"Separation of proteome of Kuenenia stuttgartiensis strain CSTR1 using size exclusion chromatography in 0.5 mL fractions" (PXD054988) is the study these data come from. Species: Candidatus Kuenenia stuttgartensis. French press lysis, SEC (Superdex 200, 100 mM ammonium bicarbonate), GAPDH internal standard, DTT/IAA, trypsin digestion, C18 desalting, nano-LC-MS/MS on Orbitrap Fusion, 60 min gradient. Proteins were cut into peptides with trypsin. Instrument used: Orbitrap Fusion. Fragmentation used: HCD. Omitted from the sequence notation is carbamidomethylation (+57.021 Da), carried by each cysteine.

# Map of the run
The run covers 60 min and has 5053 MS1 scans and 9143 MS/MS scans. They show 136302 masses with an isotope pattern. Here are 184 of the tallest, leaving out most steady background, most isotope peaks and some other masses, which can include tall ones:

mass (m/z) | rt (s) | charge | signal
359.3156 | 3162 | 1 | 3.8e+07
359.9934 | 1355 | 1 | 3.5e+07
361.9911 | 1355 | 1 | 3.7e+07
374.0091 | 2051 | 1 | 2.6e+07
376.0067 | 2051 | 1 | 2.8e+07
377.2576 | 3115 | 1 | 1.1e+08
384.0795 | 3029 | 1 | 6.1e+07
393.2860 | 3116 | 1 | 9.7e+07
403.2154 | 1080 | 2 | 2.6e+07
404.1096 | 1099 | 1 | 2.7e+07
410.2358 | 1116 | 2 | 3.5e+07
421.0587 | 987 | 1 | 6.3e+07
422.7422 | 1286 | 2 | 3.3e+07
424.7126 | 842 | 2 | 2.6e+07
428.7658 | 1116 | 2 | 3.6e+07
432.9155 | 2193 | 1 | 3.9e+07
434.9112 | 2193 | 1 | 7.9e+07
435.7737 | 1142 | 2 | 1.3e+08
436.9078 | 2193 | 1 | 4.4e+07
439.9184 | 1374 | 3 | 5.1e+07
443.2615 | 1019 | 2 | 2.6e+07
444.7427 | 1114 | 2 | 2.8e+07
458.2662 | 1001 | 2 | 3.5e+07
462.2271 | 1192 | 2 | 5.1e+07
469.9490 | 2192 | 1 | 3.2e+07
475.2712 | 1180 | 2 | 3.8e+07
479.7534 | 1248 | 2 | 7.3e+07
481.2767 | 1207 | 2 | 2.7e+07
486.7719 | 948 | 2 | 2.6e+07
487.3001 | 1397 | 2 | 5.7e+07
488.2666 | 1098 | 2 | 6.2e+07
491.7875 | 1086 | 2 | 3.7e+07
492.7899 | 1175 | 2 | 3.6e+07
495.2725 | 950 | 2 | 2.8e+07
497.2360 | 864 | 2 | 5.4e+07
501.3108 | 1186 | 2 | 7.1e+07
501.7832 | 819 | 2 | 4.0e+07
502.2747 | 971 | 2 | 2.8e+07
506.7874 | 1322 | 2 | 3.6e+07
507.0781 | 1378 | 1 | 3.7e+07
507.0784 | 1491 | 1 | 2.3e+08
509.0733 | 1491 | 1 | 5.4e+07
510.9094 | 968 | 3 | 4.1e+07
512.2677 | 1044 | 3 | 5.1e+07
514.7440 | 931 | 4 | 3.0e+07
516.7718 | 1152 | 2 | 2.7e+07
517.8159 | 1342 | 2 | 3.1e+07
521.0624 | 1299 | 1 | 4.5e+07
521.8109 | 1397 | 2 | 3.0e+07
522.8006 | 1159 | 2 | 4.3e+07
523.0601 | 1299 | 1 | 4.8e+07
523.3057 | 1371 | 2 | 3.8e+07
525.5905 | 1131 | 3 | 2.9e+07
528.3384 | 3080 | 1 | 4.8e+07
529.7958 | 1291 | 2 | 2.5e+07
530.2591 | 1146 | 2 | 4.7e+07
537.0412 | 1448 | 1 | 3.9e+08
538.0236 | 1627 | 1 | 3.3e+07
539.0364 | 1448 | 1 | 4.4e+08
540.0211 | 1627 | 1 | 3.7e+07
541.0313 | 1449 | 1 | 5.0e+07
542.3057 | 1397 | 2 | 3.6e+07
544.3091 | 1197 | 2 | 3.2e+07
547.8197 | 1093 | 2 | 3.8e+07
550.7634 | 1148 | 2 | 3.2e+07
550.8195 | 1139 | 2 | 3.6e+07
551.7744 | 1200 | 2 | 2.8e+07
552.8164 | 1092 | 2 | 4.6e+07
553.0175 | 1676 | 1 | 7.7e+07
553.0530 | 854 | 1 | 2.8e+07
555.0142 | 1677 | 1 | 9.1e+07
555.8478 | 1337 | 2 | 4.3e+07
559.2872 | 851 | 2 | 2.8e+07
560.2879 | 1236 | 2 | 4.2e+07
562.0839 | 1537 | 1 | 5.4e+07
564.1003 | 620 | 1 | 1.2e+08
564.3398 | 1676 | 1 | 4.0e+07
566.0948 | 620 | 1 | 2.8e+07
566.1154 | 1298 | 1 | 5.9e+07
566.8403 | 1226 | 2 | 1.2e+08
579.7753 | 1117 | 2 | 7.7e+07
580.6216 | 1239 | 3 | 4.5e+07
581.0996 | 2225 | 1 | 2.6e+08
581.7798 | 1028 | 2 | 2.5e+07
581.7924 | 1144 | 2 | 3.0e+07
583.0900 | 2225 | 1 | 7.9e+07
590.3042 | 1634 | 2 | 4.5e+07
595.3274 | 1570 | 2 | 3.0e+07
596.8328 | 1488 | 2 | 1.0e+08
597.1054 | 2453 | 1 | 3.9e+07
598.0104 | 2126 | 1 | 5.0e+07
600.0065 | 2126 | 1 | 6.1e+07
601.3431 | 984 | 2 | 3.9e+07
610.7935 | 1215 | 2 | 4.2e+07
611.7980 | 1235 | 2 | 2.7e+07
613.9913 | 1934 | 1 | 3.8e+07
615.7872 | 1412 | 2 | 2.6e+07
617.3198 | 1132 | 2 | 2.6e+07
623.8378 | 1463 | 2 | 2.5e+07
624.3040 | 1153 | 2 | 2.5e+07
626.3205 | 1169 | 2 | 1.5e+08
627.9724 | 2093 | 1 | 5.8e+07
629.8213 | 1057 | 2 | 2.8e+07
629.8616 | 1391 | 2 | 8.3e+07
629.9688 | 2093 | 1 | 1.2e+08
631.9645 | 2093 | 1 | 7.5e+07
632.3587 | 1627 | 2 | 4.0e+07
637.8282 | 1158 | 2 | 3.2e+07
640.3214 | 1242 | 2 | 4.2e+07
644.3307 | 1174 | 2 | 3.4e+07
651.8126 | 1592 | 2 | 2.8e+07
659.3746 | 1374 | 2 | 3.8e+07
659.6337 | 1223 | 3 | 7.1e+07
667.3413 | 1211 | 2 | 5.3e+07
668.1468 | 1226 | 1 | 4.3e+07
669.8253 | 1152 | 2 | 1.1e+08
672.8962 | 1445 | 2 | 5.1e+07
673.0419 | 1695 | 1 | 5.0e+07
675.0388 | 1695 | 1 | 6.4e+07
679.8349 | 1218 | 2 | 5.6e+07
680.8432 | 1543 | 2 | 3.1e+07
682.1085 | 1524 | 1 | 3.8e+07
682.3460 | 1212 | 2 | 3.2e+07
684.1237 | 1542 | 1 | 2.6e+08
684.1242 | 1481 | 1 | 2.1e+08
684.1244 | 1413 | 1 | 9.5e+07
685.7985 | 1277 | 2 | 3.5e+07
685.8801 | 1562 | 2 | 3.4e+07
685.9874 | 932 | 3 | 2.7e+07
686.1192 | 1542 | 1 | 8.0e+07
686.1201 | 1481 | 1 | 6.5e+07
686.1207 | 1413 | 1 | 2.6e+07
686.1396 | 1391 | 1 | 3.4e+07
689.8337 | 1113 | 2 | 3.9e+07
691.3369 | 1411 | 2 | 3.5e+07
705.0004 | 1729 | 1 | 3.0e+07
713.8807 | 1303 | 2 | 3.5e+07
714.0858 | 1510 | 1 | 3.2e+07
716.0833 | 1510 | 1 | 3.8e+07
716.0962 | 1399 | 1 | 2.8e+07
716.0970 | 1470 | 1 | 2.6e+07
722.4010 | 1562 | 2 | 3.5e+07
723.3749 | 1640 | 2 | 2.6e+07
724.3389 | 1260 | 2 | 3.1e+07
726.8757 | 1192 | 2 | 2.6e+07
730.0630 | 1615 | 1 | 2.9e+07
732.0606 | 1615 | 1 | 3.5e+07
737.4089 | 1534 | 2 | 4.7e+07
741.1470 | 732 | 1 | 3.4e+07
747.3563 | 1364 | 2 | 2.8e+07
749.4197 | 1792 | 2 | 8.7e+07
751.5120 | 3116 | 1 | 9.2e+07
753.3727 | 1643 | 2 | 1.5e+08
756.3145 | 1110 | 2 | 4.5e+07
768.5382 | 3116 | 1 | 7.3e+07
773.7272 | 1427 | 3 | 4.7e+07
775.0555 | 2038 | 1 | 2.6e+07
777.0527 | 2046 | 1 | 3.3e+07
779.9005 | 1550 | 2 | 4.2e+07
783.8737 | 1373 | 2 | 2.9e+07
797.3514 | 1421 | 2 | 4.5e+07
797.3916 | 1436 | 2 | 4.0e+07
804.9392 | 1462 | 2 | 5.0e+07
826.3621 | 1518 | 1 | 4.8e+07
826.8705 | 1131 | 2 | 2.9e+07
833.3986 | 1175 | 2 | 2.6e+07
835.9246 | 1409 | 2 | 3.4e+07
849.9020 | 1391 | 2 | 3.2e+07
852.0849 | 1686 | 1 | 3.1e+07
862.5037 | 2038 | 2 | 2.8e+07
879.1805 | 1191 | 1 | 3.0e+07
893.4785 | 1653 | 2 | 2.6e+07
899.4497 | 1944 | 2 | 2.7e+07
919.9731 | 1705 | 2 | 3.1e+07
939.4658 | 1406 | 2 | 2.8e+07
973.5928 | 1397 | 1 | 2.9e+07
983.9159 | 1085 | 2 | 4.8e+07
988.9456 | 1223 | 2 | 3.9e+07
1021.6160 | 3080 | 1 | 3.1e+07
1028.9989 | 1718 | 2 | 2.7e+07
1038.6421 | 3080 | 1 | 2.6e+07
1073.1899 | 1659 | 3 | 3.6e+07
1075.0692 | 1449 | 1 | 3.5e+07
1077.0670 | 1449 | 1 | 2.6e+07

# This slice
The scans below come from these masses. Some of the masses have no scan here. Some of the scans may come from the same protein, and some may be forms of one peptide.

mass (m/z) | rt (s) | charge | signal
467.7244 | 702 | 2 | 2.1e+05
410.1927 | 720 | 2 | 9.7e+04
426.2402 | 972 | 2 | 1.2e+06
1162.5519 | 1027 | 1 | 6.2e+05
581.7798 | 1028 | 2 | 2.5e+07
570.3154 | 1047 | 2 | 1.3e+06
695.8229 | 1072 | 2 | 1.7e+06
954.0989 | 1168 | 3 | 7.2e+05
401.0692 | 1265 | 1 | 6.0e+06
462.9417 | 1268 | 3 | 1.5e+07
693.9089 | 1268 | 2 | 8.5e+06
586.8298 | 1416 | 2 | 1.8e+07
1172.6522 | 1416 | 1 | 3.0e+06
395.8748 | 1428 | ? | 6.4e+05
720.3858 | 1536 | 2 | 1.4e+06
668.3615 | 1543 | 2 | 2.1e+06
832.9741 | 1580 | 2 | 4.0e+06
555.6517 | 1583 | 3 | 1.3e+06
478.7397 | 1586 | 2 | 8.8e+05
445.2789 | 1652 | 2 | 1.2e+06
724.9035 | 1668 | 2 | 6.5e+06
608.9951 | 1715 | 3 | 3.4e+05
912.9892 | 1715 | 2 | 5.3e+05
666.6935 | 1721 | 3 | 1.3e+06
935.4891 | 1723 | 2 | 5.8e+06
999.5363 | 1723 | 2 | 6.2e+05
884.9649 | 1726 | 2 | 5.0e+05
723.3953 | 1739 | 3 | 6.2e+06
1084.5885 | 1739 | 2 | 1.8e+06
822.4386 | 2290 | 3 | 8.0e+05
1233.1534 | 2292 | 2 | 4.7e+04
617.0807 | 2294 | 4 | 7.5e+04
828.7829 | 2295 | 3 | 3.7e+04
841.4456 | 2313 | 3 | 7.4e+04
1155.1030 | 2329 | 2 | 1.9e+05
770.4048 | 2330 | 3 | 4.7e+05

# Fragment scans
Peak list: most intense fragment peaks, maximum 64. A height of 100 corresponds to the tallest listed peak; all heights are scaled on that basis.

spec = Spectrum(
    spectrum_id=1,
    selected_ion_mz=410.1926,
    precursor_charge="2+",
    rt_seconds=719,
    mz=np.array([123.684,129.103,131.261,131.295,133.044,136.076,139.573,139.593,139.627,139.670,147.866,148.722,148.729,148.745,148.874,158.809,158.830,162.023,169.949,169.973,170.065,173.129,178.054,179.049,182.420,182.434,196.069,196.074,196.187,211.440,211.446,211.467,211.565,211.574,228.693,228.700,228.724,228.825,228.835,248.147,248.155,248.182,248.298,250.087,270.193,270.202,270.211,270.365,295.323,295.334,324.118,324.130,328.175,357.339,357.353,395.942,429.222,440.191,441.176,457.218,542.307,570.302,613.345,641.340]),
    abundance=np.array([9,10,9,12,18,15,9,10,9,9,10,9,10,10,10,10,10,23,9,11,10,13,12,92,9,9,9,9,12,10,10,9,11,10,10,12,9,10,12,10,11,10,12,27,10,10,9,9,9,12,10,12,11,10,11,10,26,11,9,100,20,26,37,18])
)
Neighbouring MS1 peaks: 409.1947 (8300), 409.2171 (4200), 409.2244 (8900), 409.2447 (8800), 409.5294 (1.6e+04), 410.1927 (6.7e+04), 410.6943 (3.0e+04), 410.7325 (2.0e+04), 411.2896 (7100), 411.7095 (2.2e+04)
Peak annotations: immonium C(cam) = 133.044 | y1 = 179.049 | y2 = 250.087 | b3 = 328.175 | a4 = 429.222 | b4-NH3 = 440.191 | b4 = 457.218 | a5 = 542.307 | b5 = 570.302 | a6 = 613.345 | b6 = 641.340
Best hit: RGNEIAC
Assignment confidence: 90%

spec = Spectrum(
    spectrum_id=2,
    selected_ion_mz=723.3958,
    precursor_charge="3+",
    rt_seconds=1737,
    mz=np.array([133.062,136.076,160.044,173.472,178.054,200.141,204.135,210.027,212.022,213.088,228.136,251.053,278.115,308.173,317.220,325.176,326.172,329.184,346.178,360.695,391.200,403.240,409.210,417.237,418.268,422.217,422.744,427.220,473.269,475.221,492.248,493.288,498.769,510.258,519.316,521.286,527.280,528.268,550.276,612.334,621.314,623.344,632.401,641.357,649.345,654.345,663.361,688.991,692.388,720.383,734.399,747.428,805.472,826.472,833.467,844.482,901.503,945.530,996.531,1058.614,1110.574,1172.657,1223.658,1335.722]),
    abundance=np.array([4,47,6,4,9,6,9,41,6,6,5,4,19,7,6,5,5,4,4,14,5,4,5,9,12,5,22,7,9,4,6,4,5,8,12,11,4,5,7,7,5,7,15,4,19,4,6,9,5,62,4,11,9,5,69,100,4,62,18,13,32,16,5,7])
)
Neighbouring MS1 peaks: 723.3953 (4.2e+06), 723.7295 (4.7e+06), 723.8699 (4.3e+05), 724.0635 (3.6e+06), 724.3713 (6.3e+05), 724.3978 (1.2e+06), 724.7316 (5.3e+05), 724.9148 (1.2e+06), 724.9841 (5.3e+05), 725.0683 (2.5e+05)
Peak annotations: immonium Y = 136.076 | int(VQ-CO) = 200.141 | y2 = 204.135 | int(PD) = 213.088 | int(VQ) = 228.136 | int(YN) = 278.115 | b3 = 308.173 | y3 = 317.220 | b7++ = 325.176 | int(PDL) = 326.172 | int(NIT) = 329.184 | b8++ = 360.695 | int(LYN) = 391.200 | b9++ = 417.237 | y4 = 418.268 | b5 = 422.217 | y8++ = 422.744 | int(ITPD) = 427.220 | y9++ = 473.269 | int(YNIT) = 492.248 | a6 = 493.288 | b10++ = 498.769 | y5 = 519.316 | b6 = 521.286 | int(PDLTT) = 528.268 | b12++ = 612.334 | y6 = 632.401 | int(PDLTTL) = 641.357 | b7 = 649.345 | b13-NH3++ = 654.345 | a8 = 692.388 | b8 = 720.383 | y7 = 747.428 | a9 = 805.472 | y8-H2O = 826.472 | b9 = 833.467 | y8 = 844.482 | y9 = 945.530 | b10 = 996.531 | y10 = 1058.614 | b11 = 1110.574 | y11 = 1172.657 | b12 = 1223.658 | y12 = 1335.722
Best hit: VAHGGVQALYNITPDLTTLGK
Assignment confidence: 99%

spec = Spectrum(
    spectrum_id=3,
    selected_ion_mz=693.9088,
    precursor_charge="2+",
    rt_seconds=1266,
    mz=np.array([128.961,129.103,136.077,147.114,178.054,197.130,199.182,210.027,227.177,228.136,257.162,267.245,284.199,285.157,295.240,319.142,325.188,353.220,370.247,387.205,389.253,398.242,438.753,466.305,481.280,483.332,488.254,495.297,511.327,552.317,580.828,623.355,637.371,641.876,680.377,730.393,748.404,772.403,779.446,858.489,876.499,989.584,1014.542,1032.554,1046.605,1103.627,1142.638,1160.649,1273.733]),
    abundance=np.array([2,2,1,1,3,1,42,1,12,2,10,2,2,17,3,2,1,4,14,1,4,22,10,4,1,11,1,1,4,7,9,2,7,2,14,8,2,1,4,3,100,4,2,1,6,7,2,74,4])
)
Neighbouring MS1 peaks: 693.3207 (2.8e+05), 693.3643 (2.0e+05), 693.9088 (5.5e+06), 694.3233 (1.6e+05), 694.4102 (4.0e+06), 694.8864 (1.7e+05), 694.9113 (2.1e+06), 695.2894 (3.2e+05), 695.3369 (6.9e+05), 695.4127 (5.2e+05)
Peak annotations: y1-H2O = 129.103 | immonium Y = 136.077 | y1 = 147.114 | int(PV) = 197.130 | a2 = 199.182 | b2 = 227.177 | int(IGG) = 228.136 | b3 = 284.199 | int(IGGG) = 285.157 | int(GGLP) = 325.188 | a5 = 370.247 | y4 = 389.253 | b5 = 398.242 | y9++ = 438.753 | a6 = 483.332 | int(PVGAY) = 488.254 | y10++ = 495.297 | b6 = 511.327 | y5 = 552.317 | y13++ = 580.828 | y6 = 623.355 | y14++ = 637.371 | y7 = 680.377 | y8 = 779.446 | y9 = 876.499 | y10 = 989.584 | y11 = 1046.605 | y12 = 1103.627 | y13 = 1160.649 | y14 = 1273.733
Best hit: IIGGGLPVGAYGGKK
Assignment confidence: 99%

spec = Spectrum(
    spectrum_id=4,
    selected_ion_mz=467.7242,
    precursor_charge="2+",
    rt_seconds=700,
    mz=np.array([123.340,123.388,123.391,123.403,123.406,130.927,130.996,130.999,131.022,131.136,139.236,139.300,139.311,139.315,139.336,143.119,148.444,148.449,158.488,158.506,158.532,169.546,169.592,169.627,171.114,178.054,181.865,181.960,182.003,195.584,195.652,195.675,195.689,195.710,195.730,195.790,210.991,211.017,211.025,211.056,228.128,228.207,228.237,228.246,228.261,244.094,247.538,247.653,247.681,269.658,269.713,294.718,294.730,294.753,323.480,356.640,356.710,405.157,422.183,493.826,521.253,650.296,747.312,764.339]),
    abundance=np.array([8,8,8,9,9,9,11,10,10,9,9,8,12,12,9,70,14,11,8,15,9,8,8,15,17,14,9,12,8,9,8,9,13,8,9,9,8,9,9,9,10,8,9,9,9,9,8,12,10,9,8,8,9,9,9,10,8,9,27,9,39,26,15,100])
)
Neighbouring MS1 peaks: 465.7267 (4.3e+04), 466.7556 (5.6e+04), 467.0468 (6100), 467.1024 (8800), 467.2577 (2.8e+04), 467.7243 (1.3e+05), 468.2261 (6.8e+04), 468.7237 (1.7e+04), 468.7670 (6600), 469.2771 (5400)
Peak annotations: a2 = 143.119 | b2 = 171.114 | y3-NH3 = 405.157 | y3 = 422.183 | y4 = 521.253 | y5 = 650.296 | y6-NH3 = 747.312 | y6 = 764.339
Best hit: AVNEVCSR
Assignment confidence: 98%

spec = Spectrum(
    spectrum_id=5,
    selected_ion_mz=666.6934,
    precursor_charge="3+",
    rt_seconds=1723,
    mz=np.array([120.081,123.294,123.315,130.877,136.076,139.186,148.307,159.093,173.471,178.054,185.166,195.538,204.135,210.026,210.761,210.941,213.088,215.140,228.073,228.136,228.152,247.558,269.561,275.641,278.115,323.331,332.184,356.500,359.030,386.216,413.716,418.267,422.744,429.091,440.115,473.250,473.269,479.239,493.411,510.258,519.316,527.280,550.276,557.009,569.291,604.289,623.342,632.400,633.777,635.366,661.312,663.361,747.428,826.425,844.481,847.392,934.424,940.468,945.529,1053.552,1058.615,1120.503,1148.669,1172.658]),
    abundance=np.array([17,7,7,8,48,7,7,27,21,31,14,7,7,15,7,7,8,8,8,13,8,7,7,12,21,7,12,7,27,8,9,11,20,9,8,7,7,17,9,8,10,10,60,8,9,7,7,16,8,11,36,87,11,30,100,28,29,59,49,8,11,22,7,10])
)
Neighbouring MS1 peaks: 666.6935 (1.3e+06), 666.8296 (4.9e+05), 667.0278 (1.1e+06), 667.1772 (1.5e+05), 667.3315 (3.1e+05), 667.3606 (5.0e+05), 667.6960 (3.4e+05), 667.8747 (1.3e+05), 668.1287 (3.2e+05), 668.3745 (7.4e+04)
Relative to scan 2, this peptide measures about 170.11 Da lighter. The peaks in common include that scan's y6, y7, y8, y8++, y9, y9++, y10 and y11. Shifted by that mass, divided by the ion's charge: scan 2's b7 to 479.239 (b5 here), b8 to 550.276 (b6 here), b8++ to 275.641 (b6++ here), b9 to 663.361 (b7 here), b9++ to 332.184 (b7++ here).
Peak annotations: immonium Y = 136.076 | y2 = 204.135 | int(PD) = 213.088 | int(IT) = 215.140 | int(VQ) = 228.136 | b6++ = 275.641 | int(YN) = 278.115 | b7++ = 332.184 | b8++ = 413.716 | y4 = 418.267 | y8++ = 422.744 | y9++ = 473.269 | b5 = 479.239 | y5 = 519.316 | b10++ = 527.280 | b6 = 550.276 | b11-NH3++ = 569.291 | y6 = 632.400 | a7 = 635.366 | b7 = 663.361 | y7 = 747.428 | b8 = 826.425 | y8 = 844.481 | b9 = 940.468 | y9 = 945.529 | b10 = 1053.552 | y10 = 1058.615 | y11 = 1172.658
Best hit: HGGVQALYNITPDLTTLGK
Assignment confidence: 99%

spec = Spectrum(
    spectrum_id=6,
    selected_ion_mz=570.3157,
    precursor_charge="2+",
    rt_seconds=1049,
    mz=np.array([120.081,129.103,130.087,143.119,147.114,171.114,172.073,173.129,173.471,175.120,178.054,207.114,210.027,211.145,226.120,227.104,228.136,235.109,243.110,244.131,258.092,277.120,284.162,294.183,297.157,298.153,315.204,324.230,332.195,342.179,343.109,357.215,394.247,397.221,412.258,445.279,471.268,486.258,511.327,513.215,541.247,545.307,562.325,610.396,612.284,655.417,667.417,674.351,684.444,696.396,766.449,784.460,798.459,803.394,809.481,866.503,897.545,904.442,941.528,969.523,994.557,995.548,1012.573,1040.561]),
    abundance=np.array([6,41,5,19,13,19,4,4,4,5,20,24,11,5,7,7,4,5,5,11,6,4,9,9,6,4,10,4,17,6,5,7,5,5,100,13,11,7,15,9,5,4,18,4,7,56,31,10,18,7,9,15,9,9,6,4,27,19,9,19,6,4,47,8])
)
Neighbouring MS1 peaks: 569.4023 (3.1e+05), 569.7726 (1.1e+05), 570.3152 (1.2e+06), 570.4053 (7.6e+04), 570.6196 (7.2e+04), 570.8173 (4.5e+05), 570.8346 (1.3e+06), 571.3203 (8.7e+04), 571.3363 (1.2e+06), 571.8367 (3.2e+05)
Peak annotations: y1-H2O = 129.103 | y1-NH3 = 130.087 | a2 = 143.119 | y1 = 147.114 | b2 = 171.114 | b3 = 228.136 | int(AGN) = 243.110 | int(VPP) = 294.183 | y3 = 315.204 | b4 = 342.179 | y4-H2O = 394.247 | y4 = 412.258 | y5 = 511.327 | b6-NH3 = 513.215 | y6 = 610.396 | b7-NH3 = 612.284 | y7 = 667.417 | y8 = 798.459 | y10 = 969.523 | y11 = 1040.561
Best hit: VAGNMGVVPPAK
Assignment confidence: 99%

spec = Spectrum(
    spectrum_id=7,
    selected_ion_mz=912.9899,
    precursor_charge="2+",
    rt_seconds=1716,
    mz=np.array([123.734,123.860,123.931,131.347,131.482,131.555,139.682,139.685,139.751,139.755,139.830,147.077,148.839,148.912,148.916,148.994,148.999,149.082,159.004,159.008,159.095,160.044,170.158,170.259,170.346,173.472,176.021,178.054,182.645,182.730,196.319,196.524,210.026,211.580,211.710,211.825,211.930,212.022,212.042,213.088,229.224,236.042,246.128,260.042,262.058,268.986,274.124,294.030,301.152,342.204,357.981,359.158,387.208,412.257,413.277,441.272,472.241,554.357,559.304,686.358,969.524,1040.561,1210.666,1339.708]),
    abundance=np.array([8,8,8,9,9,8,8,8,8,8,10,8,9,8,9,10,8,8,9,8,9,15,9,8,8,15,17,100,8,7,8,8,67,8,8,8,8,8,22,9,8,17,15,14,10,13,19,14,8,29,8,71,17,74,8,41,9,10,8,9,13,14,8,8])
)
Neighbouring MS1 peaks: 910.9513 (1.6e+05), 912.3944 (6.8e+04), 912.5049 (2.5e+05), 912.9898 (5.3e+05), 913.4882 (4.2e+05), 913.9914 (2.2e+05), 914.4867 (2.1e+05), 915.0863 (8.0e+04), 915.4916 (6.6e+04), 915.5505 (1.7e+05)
Relative to scan 6, the neutral mass is about 685.35 Da heavier. The peaks in common include scan 6's y4, y10 and y11.
Peak annotations: a2 = 246.128 | b2 = 274.124 | b3 = 387.208 | y4 = 412.257 | b6 = 686.358 | y10 = 969.524 | y11 = 1040.561 | y13 = 1210.666 | y14 = 1339.708
Best hit: CIIVEAVAGNMGVVPPAK
Assignment confidence: 90%

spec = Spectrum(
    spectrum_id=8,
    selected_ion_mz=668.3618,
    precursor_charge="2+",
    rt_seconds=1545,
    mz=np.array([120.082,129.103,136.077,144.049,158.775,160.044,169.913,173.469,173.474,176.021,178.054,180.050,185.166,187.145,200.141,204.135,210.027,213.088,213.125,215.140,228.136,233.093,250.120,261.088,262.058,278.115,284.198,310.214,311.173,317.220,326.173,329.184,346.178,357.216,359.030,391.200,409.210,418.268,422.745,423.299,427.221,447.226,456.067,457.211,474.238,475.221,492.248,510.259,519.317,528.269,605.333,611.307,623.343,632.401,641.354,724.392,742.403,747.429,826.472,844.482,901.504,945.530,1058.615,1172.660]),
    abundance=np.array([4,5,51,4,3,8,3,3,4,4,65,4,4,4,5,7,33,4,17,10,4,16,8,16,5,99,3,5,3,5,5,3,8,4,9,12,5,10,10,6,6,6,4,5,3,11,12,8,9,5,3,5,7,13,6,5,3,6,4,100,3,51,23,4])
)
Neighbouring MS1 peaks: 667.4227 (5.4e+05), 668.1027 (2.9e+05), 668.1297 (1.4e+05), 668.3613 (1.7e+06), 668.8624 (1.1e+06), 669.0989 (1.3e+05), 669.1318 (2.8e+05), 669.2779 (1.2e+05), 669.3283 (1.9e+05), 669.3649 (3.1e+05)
Against scan 5, the neutral mass is about 662.35 Da lighter. The peaks in common include that scan's y5, y6, y7, y8, y8++, y9, y10 and y11. Shifted by that mass: scan 5's b9 to 278.115 (b2 here), b10 to 391.200 (b3 here).
Peak annotations: y1-H2O = 129.103 | immonium Y = 136.077 | int(IT-CO) = 187.145 | int(NI-CO) = 200.141 | y2 = 204.135 | int(PD) = 213.088 | int(IT) = 215.140 | int(NI) = 228.136 | a2 = 250.120 | b2-NH3 = 261.088 | b2 = 278.115 | int(NIT-H2O) = 311.173 | y3 = 317.220 | int(PDL) = 326.173 | int(NIT) = 329.184 | b3 = 391.200 | y4 = 418.268 | y8++ = 422.745 | int(ITPD) = 427.221 | b4-H2O = 474.238 | b4-NH3 = 475.221 | b4 = 492.248 | y5 = 519.317 | int(PDLTT) = 528.269 | y6 = 632.401 | int(PDLTTL) = 641.354 | y7 = 747.429 | y8-H2O = 826.472 | y8 = 844.482 | y9 = 945.530 | y10 = 1058.615 | y11 = 1172.660
Best hit: YNITPDLTTLGK
Assignment confidence: 99%

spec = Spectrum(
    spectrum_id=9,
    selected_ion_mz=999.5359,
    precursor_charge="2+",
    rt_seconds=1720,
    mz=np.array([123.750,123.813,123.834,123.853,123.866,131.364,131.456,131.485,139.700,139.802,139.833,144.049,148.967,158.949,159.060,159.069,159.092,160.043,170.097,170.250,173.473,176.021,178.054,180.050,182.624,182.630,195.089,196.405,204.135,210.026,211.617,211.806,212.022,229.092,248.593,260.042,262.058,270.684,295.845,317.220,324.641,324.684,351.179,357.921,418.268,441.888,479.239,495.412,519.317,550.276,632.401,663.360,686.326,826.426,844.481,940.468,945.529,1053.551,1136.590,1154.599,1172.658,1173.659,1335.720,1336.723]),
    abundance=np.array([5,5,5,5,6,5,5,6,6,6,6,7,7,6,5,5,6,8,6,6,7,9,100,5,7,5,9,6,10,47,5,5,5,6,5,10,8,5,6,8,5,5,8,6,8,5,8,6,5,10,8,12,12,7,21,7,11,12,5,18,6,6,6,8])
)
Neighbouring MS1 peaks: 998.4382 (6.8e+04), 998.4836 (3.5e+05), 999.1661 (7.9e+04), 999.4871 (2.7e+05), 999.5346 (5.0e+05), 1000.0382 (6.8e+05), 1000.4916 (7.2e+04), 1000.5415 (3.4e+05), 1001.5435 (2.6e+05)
Same neutral mass as scan 5, in a different charge state and at about the same time. Recurring here: scan 5's b10, y2, y4, y5, y6, y8, y9 and y11.
Peak annotations: b2 = 195.089 | y2 = 204.135 | y3 = 317.220 | b4 = 351.179 | y4 = 418.268 | b5 = 479.239 | y5 = 519.317 | b6 = 550.276 | y6 = 632.401 | b7 = 663.360 | b8 = 826.426 | y8 = 844.481 | b9 = 940.468 | y9 = 945.529 | b10 = 1053.551 | b11-H2O = 1136.590 | b11 = 1154.599 | y11 = 1172.658 | y11 isotope = 1173.659 | y12 = 1335.720 | y12 isotope = 1336.723
Best hit: HGGVQALYNITPDLTTLGK
Assignment confidence: 99%

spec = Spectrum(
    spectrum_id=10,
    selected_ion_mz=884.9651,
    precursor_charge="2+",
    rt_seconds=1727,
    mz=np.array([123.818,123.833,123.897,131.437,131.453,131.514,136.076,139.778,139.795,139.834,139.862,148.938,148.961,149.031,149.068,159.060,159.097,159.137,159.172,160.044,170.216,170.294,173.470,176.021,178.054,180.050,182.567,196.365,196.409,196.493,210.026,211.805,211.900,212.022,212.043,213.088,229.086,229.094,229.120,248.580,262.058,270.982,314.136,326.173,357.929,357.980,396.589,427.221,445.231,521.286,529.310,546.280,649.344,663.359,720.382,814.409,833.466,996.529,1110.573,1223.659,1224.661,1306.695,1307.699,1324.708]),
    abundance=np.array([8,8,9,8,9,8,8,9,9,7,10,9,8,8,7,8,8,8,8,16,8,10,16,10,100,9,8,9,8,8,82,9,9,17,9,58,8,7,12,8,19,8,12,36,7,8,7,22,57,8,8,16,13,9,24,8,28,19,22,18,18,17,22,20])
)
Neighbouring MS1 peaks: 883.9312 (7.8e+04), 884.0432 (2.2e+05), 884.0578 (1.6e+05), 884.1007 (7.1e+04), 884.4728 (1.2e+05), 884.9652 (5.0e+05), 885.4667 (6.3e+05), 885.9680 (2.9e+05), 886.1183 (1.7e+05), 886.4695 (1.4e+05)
Against scan 2, this peptide measures about 399.25 Da lighter. The peaks in common include scan 2's b6, b7, b8, b9, b10, b11 and b12. Shifted by that mass: that scan's y8 to 445.231 (y4 here), y9 to 546.280 (y5 here).
Peak annotations: immonium Y = 136.076 | int(TPD) = 314.136 | int(PDL) = 326.173 | y4-H2O = 427.221 | y4 = 445.231 | b6 = 521.286 | y5 = 546.280 | b7 = 649.344 | b8 = 720.382 | b9 = 833.466 | b10 = 996.529 | b11 = 1110.573 | b12 = 1223.659 | b12 isotope = 1224.661 | b13-H2O = 1306.695 | b13-H2O isotope = 1307.699 | b13 = 1324.708
Best hit: VAHGGVQALYNITPDLT
Assignment confidence: 99%

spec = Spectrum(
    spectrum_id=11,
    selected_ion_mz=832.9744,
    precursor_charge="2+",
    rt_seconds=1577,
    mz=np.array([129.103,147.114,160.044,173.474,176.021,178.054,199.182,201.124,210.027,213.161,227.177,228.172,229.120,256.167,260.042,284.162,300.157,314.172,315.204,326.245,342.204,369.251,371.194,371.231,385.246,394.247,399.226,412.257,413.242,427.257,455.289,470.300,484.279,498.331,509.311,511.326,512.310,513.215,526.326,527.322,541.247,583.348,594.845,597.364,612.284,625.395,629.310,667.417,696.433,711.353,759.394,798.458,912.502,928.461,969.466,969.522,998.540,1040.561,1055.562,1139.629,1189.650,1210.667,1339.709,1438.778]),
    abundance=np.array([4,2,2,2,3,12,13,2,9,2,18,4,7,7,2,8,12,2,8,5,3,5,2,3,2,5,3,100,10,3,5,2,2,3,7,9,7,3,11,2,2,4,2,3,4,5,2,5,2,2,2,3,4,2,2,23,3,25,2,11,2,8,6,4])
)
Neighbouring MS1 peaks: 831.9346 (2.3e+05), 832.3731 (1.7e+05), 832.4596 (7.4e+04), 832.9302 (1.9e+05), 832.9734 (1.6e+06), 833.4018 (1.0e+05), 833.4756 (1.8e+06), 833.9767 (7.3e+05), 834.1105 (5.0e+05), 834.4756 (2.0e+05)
Compared with scan 7, the neutral mass is about 160.03 Da lighter. Shared peaks include scan 7's y4, y10, y11, y13 and y14. Moved by the same mass: scan 7's b3 to 227.177 (b2 here), b6 to 526.326 (b5 here).
Peak annotations: y1-H2O = 129.103 | y1 = 147.114 | a2 = 199.182 | y2-NH3 = 201.124 | int(IV) = 213.161 | b2 = 227.177 | int(VE) = 229.120 | int(GVV) = 256.167 | int(VEA) = 300.157 | y3 = 315.204 | b3 = 326.245 | int(IVE) = 342.204 | int(EAVA) = 371.194 | y4-H2O = 394.247 | int(VEAV) = 399.226 | y4 = 412.257 | int(IVEA) = 413.242 | b4 = 455.289 | a5 = 498.331 | y5 = 511.326 | b5 = 526.326 | b6 = 625.395 | y7 = 667.417 | b7 = 696.433 | y8 = 798.458 | y9 = 912.502 | y10 = 969.522 | b10 = 998.540 | y11 = 1040.561 | b11 = 1055.562 | y12 = 1139.629 | y13 = 1210.667 | y14 = 1339.709 | y15 = 1438.778
Best hit: IIVEAVAGNMGVVPPAK
Assignment confidence: 99%

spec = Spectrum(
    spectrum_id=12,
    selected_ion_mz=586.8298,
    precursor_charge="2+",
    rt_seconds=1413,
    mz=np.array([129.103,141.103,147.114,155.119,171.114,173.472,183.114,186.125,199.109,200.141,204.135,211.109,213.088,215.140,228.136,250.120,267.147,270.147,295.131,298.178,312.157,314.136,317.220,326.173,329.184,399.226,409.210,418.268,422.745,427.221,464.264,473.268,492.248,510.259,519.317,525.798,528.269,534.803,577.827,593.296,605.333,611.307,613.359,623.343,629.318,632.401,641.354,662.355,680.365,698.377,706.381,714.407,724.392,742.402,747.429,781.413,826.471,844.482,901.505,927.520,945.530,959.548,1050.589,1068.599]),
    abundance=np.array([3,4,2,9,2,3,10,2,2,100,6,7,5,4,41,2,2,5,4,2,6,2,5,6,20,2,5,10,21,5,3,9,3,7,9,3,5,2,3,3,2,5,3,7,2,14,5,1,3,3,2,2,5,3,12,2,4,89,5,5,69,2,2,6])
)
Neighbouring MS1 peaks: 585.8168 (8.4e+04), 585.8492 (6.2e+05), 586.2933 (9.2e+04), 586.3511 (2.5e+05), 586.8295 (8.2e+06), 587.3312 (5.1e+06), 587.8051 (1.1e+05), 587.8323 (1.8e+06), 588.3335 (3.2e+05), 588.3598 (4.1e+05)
Against scan 8, this peptide measures about 163.06 Da lighter. Recurring here: that scan's y3, y4, y5, y6, y7, y8, y8++ and y9. Moved by the same mass: scan 8's b3 to 228.136 (b2 here), b4 to 329.184 (b3 here).
Peak annotations: y1-H2O = 129.103 | y1 = 147.114 | int(LG) = 171.114 | y2-H2O = 186.125 | int(TP) = 199.109 | a2 = 200.141 | y2 = 204.135 | b2-NH3 = 211.109 | int(PD) = 213.088 | int(IT) = 215.140 | b2 = 228.136 | b3-NH3 = 312.157 | int(TPD) = 314.136 | y3 = 317.220 | int(PDL) = 326.173 | b3 = 329.184 | b4-NH3 = 409.210 | y4 = 418.268 | y8++ = 422.745 | int(ITPD) = 427.221 | y9-H2O++ = 464.264 | y9++ = 473.268 | y5 = 519.317 | int(PDLTT) = 528.269 | prec-H2O++ = 577.827 | y6 = 632.401 | int(PDLTTL) = 641.354 | y7 = 747.429 | y8-H2O = 826.471 | y8 = 844.482 | y9-H2O = 927.520 | y9 = 945.530
Best hit: NITPDLTTLGK
Assignment confidence: 99%

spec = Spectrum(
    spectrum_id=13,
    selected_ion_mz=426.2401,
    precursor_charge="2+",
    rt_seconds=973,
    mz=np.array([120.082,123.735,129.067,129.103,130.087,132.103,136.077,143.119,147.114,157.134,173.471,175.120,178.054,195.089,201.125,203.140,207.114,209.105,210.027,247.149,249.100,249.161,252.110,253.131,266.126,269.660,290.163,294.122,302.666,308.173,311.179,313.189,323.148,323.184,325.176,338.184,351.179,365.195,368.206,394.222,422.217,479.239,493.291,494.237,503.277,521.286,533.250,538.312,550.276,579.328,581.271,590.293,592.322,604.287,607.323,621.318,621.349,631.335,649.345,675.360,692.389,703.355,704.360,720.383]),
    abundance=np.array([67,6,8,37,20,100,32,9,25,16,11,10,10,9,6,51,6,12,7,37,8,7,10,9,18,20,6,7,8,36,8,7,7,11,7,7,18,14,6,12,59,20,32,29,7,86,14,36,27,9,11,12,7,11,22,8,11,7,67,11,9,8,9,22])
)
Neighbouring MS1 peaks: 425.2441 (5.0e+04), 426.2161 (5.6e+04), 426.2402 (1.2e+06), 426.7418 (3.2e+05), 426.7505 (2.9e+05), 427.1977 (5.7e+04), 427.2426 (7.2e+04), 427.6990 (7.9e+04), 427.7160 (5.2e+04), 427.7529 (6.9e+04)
Against scan 10, the neutral mass is about 917.45 Da lighter. Recurring here: that scan's b6, b7 and b8.
Peak annotations: y1 = 132.103 | a2 = 143.119 | y2 = 203.140 | int(HGG) = 252.110 | int(AHG) = 266.126 | b3-H2O = 290.163 | b3 = 308.173 | y3-H2O = 313.189 | int(AHGG) = 323.148 | b7++ = 325.176 | int(HGGV) = 351.179 | b4 = 365.195 | a5 = 394.222 | b5 = 422.217 | a6 = 493.291 | b6-H2O = 503.277 | b6 = 521.286 | a7 = 621.349 | b7-H2O = 631.335 | b7 = 649.345 | a8 = 692.389 | b8-NH3 = 703.355 | b8 = 720.383
Best hit: VAHGGVQAL
Assignment confidence: 99%

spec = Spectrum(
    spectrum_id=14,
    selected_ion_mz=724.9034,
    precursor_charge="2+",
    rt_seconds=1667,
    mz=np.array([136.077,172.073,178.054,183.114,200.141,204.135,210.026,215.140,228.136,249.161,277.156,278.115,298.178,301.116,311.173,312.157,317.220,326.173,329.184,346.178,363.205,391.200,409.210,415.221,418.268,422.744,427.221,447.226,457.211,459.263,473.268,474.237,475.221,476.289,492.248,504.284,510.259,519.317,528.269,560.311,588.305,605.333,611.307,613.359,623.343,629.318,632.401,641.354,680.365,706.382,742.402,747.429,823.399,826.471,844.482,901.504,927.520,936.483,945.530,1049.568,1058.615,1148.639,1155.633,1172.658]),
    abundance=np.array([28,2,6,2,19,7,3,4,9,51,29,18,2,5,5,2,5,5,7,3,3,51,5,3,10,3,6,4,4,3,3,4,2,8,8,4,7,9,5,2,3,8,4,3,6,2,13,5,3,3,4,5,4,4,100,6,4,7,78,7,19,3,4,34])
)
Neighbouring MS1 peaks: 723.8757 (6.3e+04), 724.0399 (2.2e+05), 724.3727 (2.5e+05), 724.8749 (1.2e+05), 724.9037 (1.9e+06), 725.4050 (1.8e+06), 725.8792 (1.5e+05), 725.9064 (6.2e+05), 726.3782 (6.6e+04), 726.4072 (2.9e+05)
Compared with scan 8, the neutral mass is about 113.08 Da heavier. Recurring here: that scan's y5, y6, y7, y8, y8++, y9, y10 and y11. Moved by the same mass: that scan's b2 to 391.200 (b3 here), b3 to 504.284 (b4 here), b4 to 605.333 (b5 here).
Peak annotations: immonium Y = 136.077 | int(NI-CO) = 200.141 | y2 = 204.135 | int(IT) = 215.140 | int(NI) = 228.136 | a2 = 249.161 | b2 = 277.156 | int(YN) = 278.115 | int(NIT-H2O) = 311.173 | y3 = 317.220 | int(PDL) = 326.173 | int(NIT) = 329.184 | a3 = 363.205 | b3 = 391.200 | y4 = 418.268 | y8++ = 422.744 | int(ITPD) = 427.221 | y9++ = 473.268 | a4 = 476.289 | int(YNIT) = 492.248 | b4 = 504.284 | y5 = 519.317 | int(PDLTT) = 528.269 | b5-NH3 = 588.305 | b5 = 605.333 | y6 = 632.401 | int(PDLTTL) = 641.354 | y7 = 747.429 | y8-H2O = 826.471 | y8 = 844.482 | y9-H2O = 927.520 | y9 = 945.530 | y10 = 1058.615 | y11-NH3 = 1155.633 | y11 = 1172.658
Best hit: LYNITPDLTTLGK
Assignment confidence: 99%

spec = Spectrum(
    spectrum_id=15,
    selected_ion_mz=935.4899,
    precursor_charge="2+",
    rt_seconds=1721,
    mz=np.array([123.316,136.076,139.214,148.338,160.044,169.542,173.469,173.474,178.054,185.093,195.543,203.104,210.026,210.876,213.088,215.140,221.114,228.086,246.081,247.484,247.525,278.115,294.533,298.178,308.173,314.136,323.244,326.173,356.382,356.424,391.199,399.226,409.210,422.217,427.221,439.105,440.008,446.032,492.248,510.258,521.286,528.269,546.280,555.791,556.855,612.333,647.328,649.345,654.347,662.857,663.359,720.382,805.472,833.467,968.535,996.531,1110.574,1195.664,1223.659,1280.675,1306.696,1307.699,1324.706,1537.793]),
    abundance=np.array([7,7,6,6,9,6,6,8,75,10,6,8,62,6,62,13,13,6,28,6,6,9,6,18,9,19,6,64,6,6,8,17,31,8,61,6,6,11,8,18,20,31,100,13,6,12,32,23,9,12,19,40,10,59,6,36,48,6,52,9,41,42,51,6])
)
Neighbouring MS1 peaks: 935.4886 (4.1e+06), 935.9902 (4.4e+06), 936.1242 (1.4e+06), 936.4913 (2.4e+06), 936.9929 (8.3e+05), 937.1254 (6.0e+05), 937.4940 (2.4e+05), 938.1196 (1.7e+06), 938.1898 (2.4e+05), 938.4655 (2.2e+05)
Relative to scan 10, this peptide measures about 101.05 Da heavier. The peaks in common include that scan's b6, b7, b8, b9, b10, b11, b12 and b13. Moved by the same mass: that scan's y4 to 546.280 (y5 here), y5 to 647.328 (y6 here).
Peak annotations: immonium Y = 136.076 | int(PD-CO) = 185.093 | y2-H2O = 203.104 | int(PD) = 213.088 | int(IT) = 215.140 | y2 = 221.114 | int(YN) = 278.115 | b3 = 308.173 | int(TPD) = 314.136 | int(PDL) = 326.173 | int(LYN) = 391.199 | b5 = 422.217 | int(ITPD) = 427.221 | int(YNIT) = 492.248 | b6 = 521.286 | y5-H2O = 528.269 | y5 = 546.280 | b11++ = 555.791 | b12++ = 612.333 | y6 = 647.328 | b7 = 649.345 | b13-NH3++ = 654.347 | b13++ = 662.857 | b13++ isotope = 663.359 | b8 = 720.382 | a9 = 805.472 | b9 = 833.467 | a10 = 968.535 | b10 = 996.531 | b11 = 1110.574 | a12 = 1195.664 | b12 = 1223.659 | b13-H2O = 1306.696 | b13-H2O isotope = 1307.699 | b13 = 1324.706
Best hit: VAHGGVQALYNITPDLTT
Assignment confidence: 99%

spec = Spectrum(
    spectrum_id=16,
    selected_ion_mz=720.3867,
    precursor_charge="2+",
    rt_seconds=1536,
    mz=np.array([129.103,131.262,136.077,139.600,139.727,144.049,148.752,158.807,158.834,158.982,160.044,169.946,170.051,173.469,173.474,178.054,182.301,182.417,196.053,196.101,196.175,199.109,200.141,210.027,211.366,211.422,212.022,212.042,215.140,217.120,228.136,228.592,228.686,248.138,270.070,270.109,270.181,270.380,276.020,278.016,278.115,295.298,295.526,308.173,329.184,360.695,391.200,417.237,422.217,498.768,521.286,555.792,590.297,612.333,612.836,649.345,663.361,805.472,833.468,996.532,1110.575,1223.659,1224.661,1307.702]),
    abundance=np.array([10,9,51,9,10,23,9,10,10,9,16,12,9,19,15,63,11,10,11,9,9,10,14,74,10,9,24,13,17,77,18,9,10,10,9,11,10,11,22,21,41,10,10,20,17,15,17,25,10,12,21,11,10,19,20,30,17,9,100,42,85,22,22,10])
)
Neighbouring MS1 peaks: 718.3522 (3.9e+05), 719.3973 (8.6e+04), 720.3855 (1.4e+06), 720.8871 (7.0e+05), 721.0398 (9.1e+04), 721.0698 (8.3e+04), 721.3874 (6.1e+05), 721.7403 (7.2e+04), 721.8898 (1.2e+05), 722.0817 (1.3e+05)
Compared with scan 10, the neutral mass is about 329.16 Da lighter. The peaks in common include that scan's b6, b7, b9, b10, b11 and b12. Shifted by that mass: that scan's y5 to 217.120 (y2 here).
Peak annotations: immonium Y = 136.077 | y2-H2O = 199.109 | int(VQ-CO) = 200.141 | int(IT) = 215.140 | y2 = 217.120 | int(VQ) = 228.136 | int(YN) = 278.115 | b3 = 308.173 | int(NIT) = 329.184 | b8++ = 360.695 | int(LYN) = 391.200 | b9++ = 417.237 | b5 = 422.217 | b10++ = 498.768 | b6 = 521.286 | b11++ = 555.792 | b12++ = 612.333 | b12++ isotope = 612.836 | b7 = 649.345 | a9 = 805.472 | b9 = 833.468 | b10 = 996.532 | b11 = 1110.575 | b12 = 1223.659 | b12 isotope = 1224.661
Best hit: VAHGGVQALYNITP
Assignment confidence: 99%

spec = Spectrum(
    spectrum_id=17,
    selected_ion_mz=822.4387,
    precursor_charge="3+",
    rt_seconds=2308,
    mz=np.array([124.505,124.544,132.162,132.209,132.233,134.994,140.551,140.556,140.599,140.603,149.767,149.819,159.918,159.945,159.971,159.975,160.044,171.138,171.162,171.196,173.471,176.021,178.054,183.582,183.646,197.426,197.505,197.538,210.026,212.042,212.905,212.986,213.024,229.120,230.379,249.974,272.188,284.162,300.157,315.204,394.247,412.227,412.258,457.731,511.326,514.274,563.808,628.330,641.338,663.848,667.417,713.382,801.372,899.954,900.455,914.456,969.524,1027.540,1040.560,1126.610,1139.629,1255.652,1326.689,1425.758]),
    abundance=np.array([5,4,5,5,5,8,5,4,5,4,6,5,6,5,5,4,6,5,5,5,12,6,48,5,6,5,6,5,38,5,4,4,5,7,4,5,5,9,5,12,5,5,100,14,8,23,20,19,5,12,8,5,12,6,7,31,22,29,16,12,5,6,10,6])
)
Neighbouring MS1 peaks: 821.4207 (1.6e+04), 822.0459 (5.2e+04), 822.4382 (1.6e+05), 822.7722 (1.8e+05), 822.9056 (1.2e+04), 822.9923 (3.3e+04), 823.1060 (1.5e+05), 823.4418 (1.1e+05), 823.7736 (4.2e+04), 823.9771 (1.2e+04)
Relative to scan 7, this peptide measures about 640.33 Da heavier. Shared peaks include scan 7's y4, y10 and y11. Shifted by that mass: scan 7's b2 to 914.456 (b8 here), b3 to 1027.540 (b9 here), b6 to 1326.689 (b12 here).
Peak annotations: int(VE) = 229.120 | int(VEA) = 300.157 | y3 = 315.204 | y4-H2O = 394.247 | y4 = 412.258 | b8++ = 457.731 | y5 = 511.326 | b9++ = 514.274 | b10++ = 563.808 | b11++ = 628.330 | b6 = 641.338 | b12++ = 663.848 | y7 = 667.417 | b13++ = 713.382 | b7 = 801.372 | b17++ = 899.954 | b17++ isotope = 900.455 | b8 = 914.456 | y10 = 969.524 | b9 = 1027.540 | y11 = 1040.560 | b10 = 1126.610 | y12 = 1139.629 | b11 = 1255.652 | b12 = 1326.689 | b13 = 1425.758
Best hit: RGNEIACIIVEAVAGNMGVVPPAK
Assignment confidence: 99%

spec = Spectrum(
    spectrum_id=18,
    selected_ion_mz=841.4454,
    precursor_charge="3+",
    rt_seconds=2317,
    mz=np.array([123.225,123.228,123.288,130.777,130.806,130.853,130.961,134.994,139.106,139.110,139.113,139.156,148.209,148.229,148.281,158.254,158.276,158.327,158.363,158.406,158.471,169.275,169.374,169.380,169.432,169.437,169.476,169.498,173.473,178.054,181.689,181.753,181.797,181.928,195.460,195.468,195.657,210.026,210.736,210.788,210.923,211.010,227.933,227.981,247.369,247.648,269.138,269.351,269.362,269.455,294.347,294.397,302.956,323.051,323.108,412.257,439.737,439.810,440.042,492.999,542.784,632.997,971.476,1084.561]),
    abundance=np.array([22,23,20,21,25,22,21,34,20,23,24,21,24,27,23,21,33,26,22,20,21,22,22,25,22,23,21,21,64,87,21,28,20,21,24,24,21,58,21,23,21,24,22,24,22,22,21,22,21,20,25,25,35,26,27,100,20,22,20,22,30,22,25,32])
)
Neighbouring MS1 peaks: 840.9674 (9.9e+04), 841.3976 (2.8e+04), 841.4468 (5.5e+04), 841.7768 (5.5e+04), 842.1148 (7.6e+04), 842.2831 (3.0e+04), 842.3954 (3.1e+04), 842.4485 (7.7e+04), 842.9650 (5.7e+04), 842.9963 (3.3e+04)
Peak annotations: no assignments
Best hit: not identified

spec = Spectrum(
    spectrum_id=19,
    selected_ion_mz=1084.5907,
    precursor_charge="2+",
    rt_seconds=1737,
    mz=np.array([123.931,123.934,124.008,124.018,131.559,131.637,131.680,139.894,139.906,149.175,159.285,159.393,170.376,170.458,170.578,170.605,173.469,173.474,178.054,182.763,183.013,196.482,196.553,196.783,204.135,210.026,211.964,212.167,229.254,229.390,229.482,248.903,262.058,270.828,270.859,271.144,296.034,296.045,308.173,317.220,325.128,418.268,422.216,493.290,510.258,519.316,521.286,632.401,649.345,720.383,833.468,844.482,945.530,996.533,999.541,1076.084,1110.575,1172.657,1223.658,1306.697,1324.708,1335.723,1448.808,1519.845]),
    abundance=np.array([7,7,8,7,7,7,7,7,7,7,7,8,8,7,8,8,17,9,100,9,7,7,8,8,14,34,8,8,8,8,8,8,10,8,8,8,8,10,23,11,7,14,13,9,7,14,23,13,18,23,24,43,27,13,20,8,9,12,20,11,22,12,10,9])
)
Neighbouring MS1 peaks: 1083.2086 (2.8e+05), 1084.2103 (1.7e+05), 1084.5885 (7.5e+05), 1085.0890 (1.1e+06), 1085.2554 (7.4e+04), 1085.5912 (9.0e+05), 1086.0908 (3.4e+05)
The same neutral mass as scan 2, in a different charge state and at about the same time. Shared peaks include scan 2's y3, y4, y5, y6, y8, y9, y11 and y12.
Peak annotations: y2 = 204.135 | b3 = 308.173 | y3 = 317.220 | y4 = 418.268 | b5 = 422.216 | a6 = 493.290 | y5 = 519.316 | b6 = 521.286 | y6 = 632.401 | b7 = 649.345 | b8 = 720.383 | b9 = 833.468 | y8 = 844.482 | y9 = 945.530 | b10 = 996.533 | y19++ = 999.541 | prec-NH3++ = 1076.084 | b11 = 1110.575 | y11 = 1172.657 | b12 = 1223.658 | b13-H2O = 1306.697 | b13 = 1324.708 | y12 = 1335.723 | y13 = 1448.808 | y14 = 1519.845
Best hit: VAHGGVQALYNITPDLTTLGK
Assignment confidence: 99%

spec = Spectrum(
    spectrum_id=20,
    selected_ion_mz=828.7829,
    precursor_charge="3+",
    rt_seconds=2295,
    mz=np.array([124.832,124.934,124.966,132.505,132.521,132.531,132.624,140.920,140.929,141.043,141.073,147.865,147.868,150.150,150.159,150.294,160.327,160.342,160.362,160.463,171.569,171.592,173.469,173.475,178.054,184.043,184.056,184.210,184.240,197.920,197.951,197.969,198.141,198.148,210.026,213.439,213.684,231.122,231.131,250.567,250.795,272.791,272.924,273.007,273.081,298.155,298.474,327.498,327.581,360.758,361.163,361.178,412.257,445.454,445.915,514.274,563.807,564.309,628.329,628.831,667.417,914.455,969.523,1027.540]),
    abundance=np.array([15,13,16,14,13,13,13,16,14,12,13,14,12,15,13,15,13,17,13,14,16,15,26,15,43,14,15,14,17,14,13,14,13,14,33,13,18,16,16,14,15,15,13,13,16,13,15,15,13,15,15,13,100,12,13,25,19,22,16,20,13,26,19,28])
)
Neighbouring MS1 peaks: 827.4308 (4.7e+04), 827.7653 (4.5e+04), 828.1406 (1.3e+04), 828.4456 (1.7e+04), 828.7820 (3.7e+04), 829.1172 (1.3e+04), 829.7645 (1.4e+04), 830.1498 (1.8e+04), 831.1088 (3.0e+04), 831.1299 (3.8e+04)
Peak annotations: y4 = 412.257 | b9++ = 514.274 | b10++ = 563.807 | b10++ isotope = 564.309 | b11++ = 628.329 | b11++ isotope = 628.831 | y7 = 667.417 | b8 = 914.455 | b9 = 1027.540
Best hit: RGNEIACIIVEAVAGNM[+15.9949]GVVPPAK selected as M+3
Assignment confidence: 40%
Other contenders: anything else, 60%

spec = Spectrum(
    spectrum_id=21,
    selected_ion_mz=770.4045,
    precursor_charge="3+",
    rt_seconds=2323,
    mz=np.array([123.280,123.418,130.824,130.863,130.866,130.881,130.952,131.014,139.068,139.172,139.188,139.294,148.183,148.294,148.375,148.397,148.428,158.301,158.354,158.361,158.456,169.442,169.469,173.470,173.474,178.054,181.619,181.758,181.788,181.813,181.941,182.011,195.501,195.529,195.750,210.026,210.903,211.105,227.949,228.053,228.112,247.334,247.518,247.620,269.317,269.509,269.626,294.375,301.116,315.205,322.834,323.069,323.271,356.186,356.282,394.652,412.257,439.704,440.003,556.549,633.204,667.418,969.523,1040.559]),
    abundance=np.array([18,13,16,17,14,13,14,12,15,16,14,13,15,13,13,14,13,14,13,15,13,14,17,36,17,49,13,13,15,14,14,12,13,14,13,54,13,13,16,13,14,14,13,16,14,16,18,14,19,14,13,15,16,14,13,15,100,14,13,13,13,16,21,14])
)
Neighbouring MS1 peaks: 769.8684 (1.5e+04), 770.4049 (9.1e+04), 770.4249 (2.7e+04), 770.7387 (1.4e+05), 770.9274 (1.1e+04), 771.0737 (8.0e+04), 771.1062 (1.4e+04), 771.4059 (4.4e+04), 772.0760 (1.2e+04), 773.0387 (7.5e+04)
Against scan 17, this peptide measures about 156.10 Da lighter. Shared peaks include that scan's y3, y4, y7, y10 and y11.
Peak annotations: b3 = 301.116 | y3 = 315.205 | y4 = 412.257 | y7 = 667.418 | y10 = 969.523 | y11 = 1040.559
Best hit: GNEIACIIVEAVAGNMGVVPPAK
Assignment confidence: 90%

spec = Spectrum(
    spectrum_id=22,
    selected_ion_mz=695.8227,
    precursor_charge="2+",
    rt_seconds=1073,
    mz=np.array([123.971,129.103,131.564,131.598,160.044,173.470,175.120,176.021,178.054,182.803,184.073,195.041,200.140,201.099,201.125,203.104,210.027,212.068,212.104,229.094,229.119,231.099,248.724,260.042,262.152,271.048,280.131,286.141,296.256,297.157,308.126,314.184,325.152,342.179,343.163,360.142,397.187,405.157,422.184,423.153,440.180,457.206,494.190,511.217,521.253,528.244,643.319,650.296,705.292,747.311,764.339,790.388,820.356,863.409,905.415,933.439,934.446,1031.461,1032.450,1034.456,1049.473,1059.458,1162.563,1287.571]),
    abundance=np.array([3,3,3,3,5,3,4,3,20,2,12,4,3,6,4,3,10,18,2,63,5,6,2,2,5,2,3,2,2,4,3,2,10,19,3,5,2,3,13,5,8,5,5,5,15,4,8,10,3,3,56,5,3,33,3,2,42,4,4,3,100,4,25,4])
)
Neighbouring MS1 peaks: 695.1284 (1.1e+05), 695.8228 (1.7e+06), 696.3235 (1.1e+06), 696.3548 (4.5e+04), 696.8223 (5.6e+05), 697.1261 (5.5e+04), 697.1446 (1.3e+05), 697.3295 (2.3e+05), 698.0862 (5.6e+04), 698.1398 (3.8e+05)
Compared with scan 4, the neutral mass is about 456.20 Da heavier. Shared peaks include that scan's y3, y4, y5 and y6.
Peak annotations: y1 = 175.120 | a2 = 201.099 | int(ID-CO) = 201.125 | b2-NH3 = 212.068 | b2 = 229.094 | int(ID) = 229.119 | y2 = 262.152 | int(DAV) = 286.141 | a3 = 314.184 | b3-NH3 = 325.152 | b3 = 342.179 | int(NID) = 343.163 | y3-NH3 = 405.157 | y3 = 422.184 | b4-NH3 = 440.180 | b4 = 457.206 | b5-NH3 = 511.217 | y4 = 521.253 | b5 = 528.244 | y5 = 650.296 | y6-NH3 = 747.311 | y6 = 764.339 | y7 = 863.409 | y8 = 934.446 | y9-H2O = 1031.461 | y9-NH3 = 1032.450 | y9 = 1049.473 | y10 = 1162.563
Best hit: NNIDAVNEVCSR
Assignment confidence: 99%

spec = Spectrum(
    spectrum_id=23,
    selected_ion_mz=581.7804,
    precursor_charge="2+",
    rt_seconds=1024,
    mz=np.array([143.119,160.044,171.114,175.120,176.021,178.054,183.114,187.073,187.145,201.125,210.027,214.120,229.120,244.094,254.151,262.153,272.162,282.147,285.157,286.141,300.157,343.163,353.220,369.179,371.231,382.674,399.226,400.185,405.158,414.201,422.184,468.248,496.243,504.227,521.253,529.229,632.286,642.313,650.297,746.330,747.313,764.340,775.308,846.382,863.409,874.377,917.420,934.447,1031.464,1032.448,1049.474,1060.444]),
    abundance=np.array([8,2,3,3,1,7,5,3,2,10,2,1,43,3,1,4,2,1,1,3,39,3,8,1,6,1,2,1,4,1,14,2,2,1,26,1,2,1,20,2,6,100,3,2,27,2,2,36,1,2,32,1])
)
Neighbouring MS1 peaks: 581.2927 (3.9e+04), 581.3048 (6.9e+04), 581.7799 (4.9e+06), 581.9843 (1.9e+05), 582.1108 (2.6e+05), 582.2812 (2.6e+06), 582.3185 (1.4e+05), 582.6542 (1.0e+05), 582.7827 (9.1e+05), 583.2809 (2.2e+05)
Relative to scan 22, this peptide measures about 228.08 Da lighter. The peaks in common include scan 22's y2, y3, y4, y5, y6, y7, y8 and y9. Moved by the same mass: that scan's b4 to 229.120 (b2 here), b5 to 300.157 (b3 here).
Peak annotations: int(AV-CO) = 143.119 | int(AV) = 171.114 | y1 = 175.120 | int(DA) = 187.073 | a2 = 201.125 | int(VN) = 214.120 | b2 = 229.120 | int(NE) = 244.094 | y2 = 262.153 | a3 = 272.162 | b3-H2O = 282.147 | int(AVN) = 285.157 | int(DAV) = 286.141 | b3 = 300.157 | int(VNE) = 343.163 | a4 = 371.231 | y6++ = 382.674 | b4 = 399.226 | int(DAVN) = 400.185 | y3-NH3 = 405.158 | int(AVNE) = 414.201 | y3 = 422.184 | b5-NH3 = 496.243 | y4-NH3 = 504.227 | y4 = 521.253 | y5-H2O = 632.286 | b6 = 642.313 | y5 = 650.297 | y6-H2O = 746.330 | y6-NH3 = 747.313 | y6 = 764.340 | y7-NH3 = 846.382 | y7 = 863.409 | y8-NH3 = 917.420 | y8 = 934.447 | y9-H2O = 1031.464 | y9-NH3 = 1032.448 | y9 = 1049.474
Best hit: IDAVNEVCSR
Assignment confidence: 99%

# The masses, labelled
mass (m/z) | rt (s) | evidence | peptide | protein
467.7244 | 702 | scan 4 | AVNEVCSR | hemL
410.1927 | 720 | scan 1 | RGNEIAC | hemL
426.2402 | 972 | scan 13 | VAHGGVQAL | hemL
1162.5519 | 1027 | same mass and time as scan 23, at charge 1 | IDAVNEVCSR | hemL
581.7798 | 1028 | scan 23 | IDAVNEVCSR | hemL
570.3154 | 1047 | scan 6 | VAGNMGVVPPAK | hemL
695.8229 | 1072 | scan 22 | NNIDAVNEVCSR | hemL
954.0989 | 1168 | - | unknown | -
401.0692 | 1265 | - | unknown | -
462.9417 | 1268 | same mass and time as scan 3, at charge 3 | IIGGGLPVGAYGGKK | hemL
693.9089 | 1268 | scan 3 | IIGGGLPVGAYGGKK | hemL
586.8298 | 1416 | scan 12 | NITPDLTTLGK | hemL
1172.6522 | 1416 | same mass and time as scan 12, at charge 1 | NITPDLTTLGK | hemL
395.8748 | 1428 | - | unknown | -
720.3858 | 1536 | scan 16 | VAHGGVQALYNITP | hemL
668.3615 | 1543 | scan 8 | YNITPDLTTLGK | hemL
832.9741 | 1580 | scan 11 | IIVEAVAGNMGVVPPAK | hemL
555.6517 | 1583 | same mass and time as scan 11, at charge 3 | IIVEAVAGNMGVVPPAK | hemL
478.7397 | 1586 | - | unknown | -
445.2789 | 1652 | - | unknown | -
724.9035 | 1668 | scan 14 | LYNITPDLTTLGK | hemL
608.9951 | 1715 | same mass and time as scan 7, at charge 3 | CIIVEAVAGNMGVVPPAK | hemL
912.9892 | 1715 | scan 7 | CIIVEAVAGNMGVVPPAK | hemL
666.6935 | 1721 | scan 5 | HGGVQALYNITPDLTTLGK | hemL
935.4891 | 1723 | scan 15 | VAHGGVQALYNITPDLTT | hemL
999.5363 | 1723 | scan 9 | HGGVQALYNITPDLTTLGK | hemL
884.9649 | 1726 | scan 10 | VAHGGVQALYNITPDLT | hemL
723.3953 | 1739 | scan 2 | VAHGGVQALYNITPDLTTLGK | hemL
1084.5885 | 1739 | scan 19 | VAHGGVQALYNITPDLTTLGK | hemL
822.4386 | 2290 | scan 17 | RGNEIACIIVEAVAGNMGVVPPAK | hemL
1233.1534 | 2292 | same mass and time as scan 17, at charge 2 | RGNEIACIIVEAVAGNMGVVPPAK | hemL
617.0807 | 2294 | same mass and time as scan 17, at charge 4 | RGNEIACIIVEAVAGNMGVVPPAK | hemL
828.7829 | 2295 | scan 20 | RGNEIACIIVEAVAGNM[+15.9949]GVVPPAK selected as M+3 (only a guess) | hemL, if the peptide is right
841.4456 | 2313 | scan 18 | unknown | -
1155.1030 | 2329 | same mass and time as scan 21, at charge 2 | GNEIACIIVEAVAGNMGVVPPAK | hemL
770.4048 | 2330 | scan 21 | GNEIACIIVEAVAGNMGVVPPAK | hemL

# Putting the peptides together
- Scans 1, 2, 3, 4, 5, 6, 7, 8, 9, 10, 11, 12, 13, 14, 15, 16, 17, 19, 21, 22 and 23: 19 peptides of Glutamate-1-semialdehyde 2,1-aminomutase (hemL, Q1Q3G1, Kuenenia stuttgartiensis). These scans cover residues 211-246 and 274-309 of its 454 residues. Scan 20 may belong here too.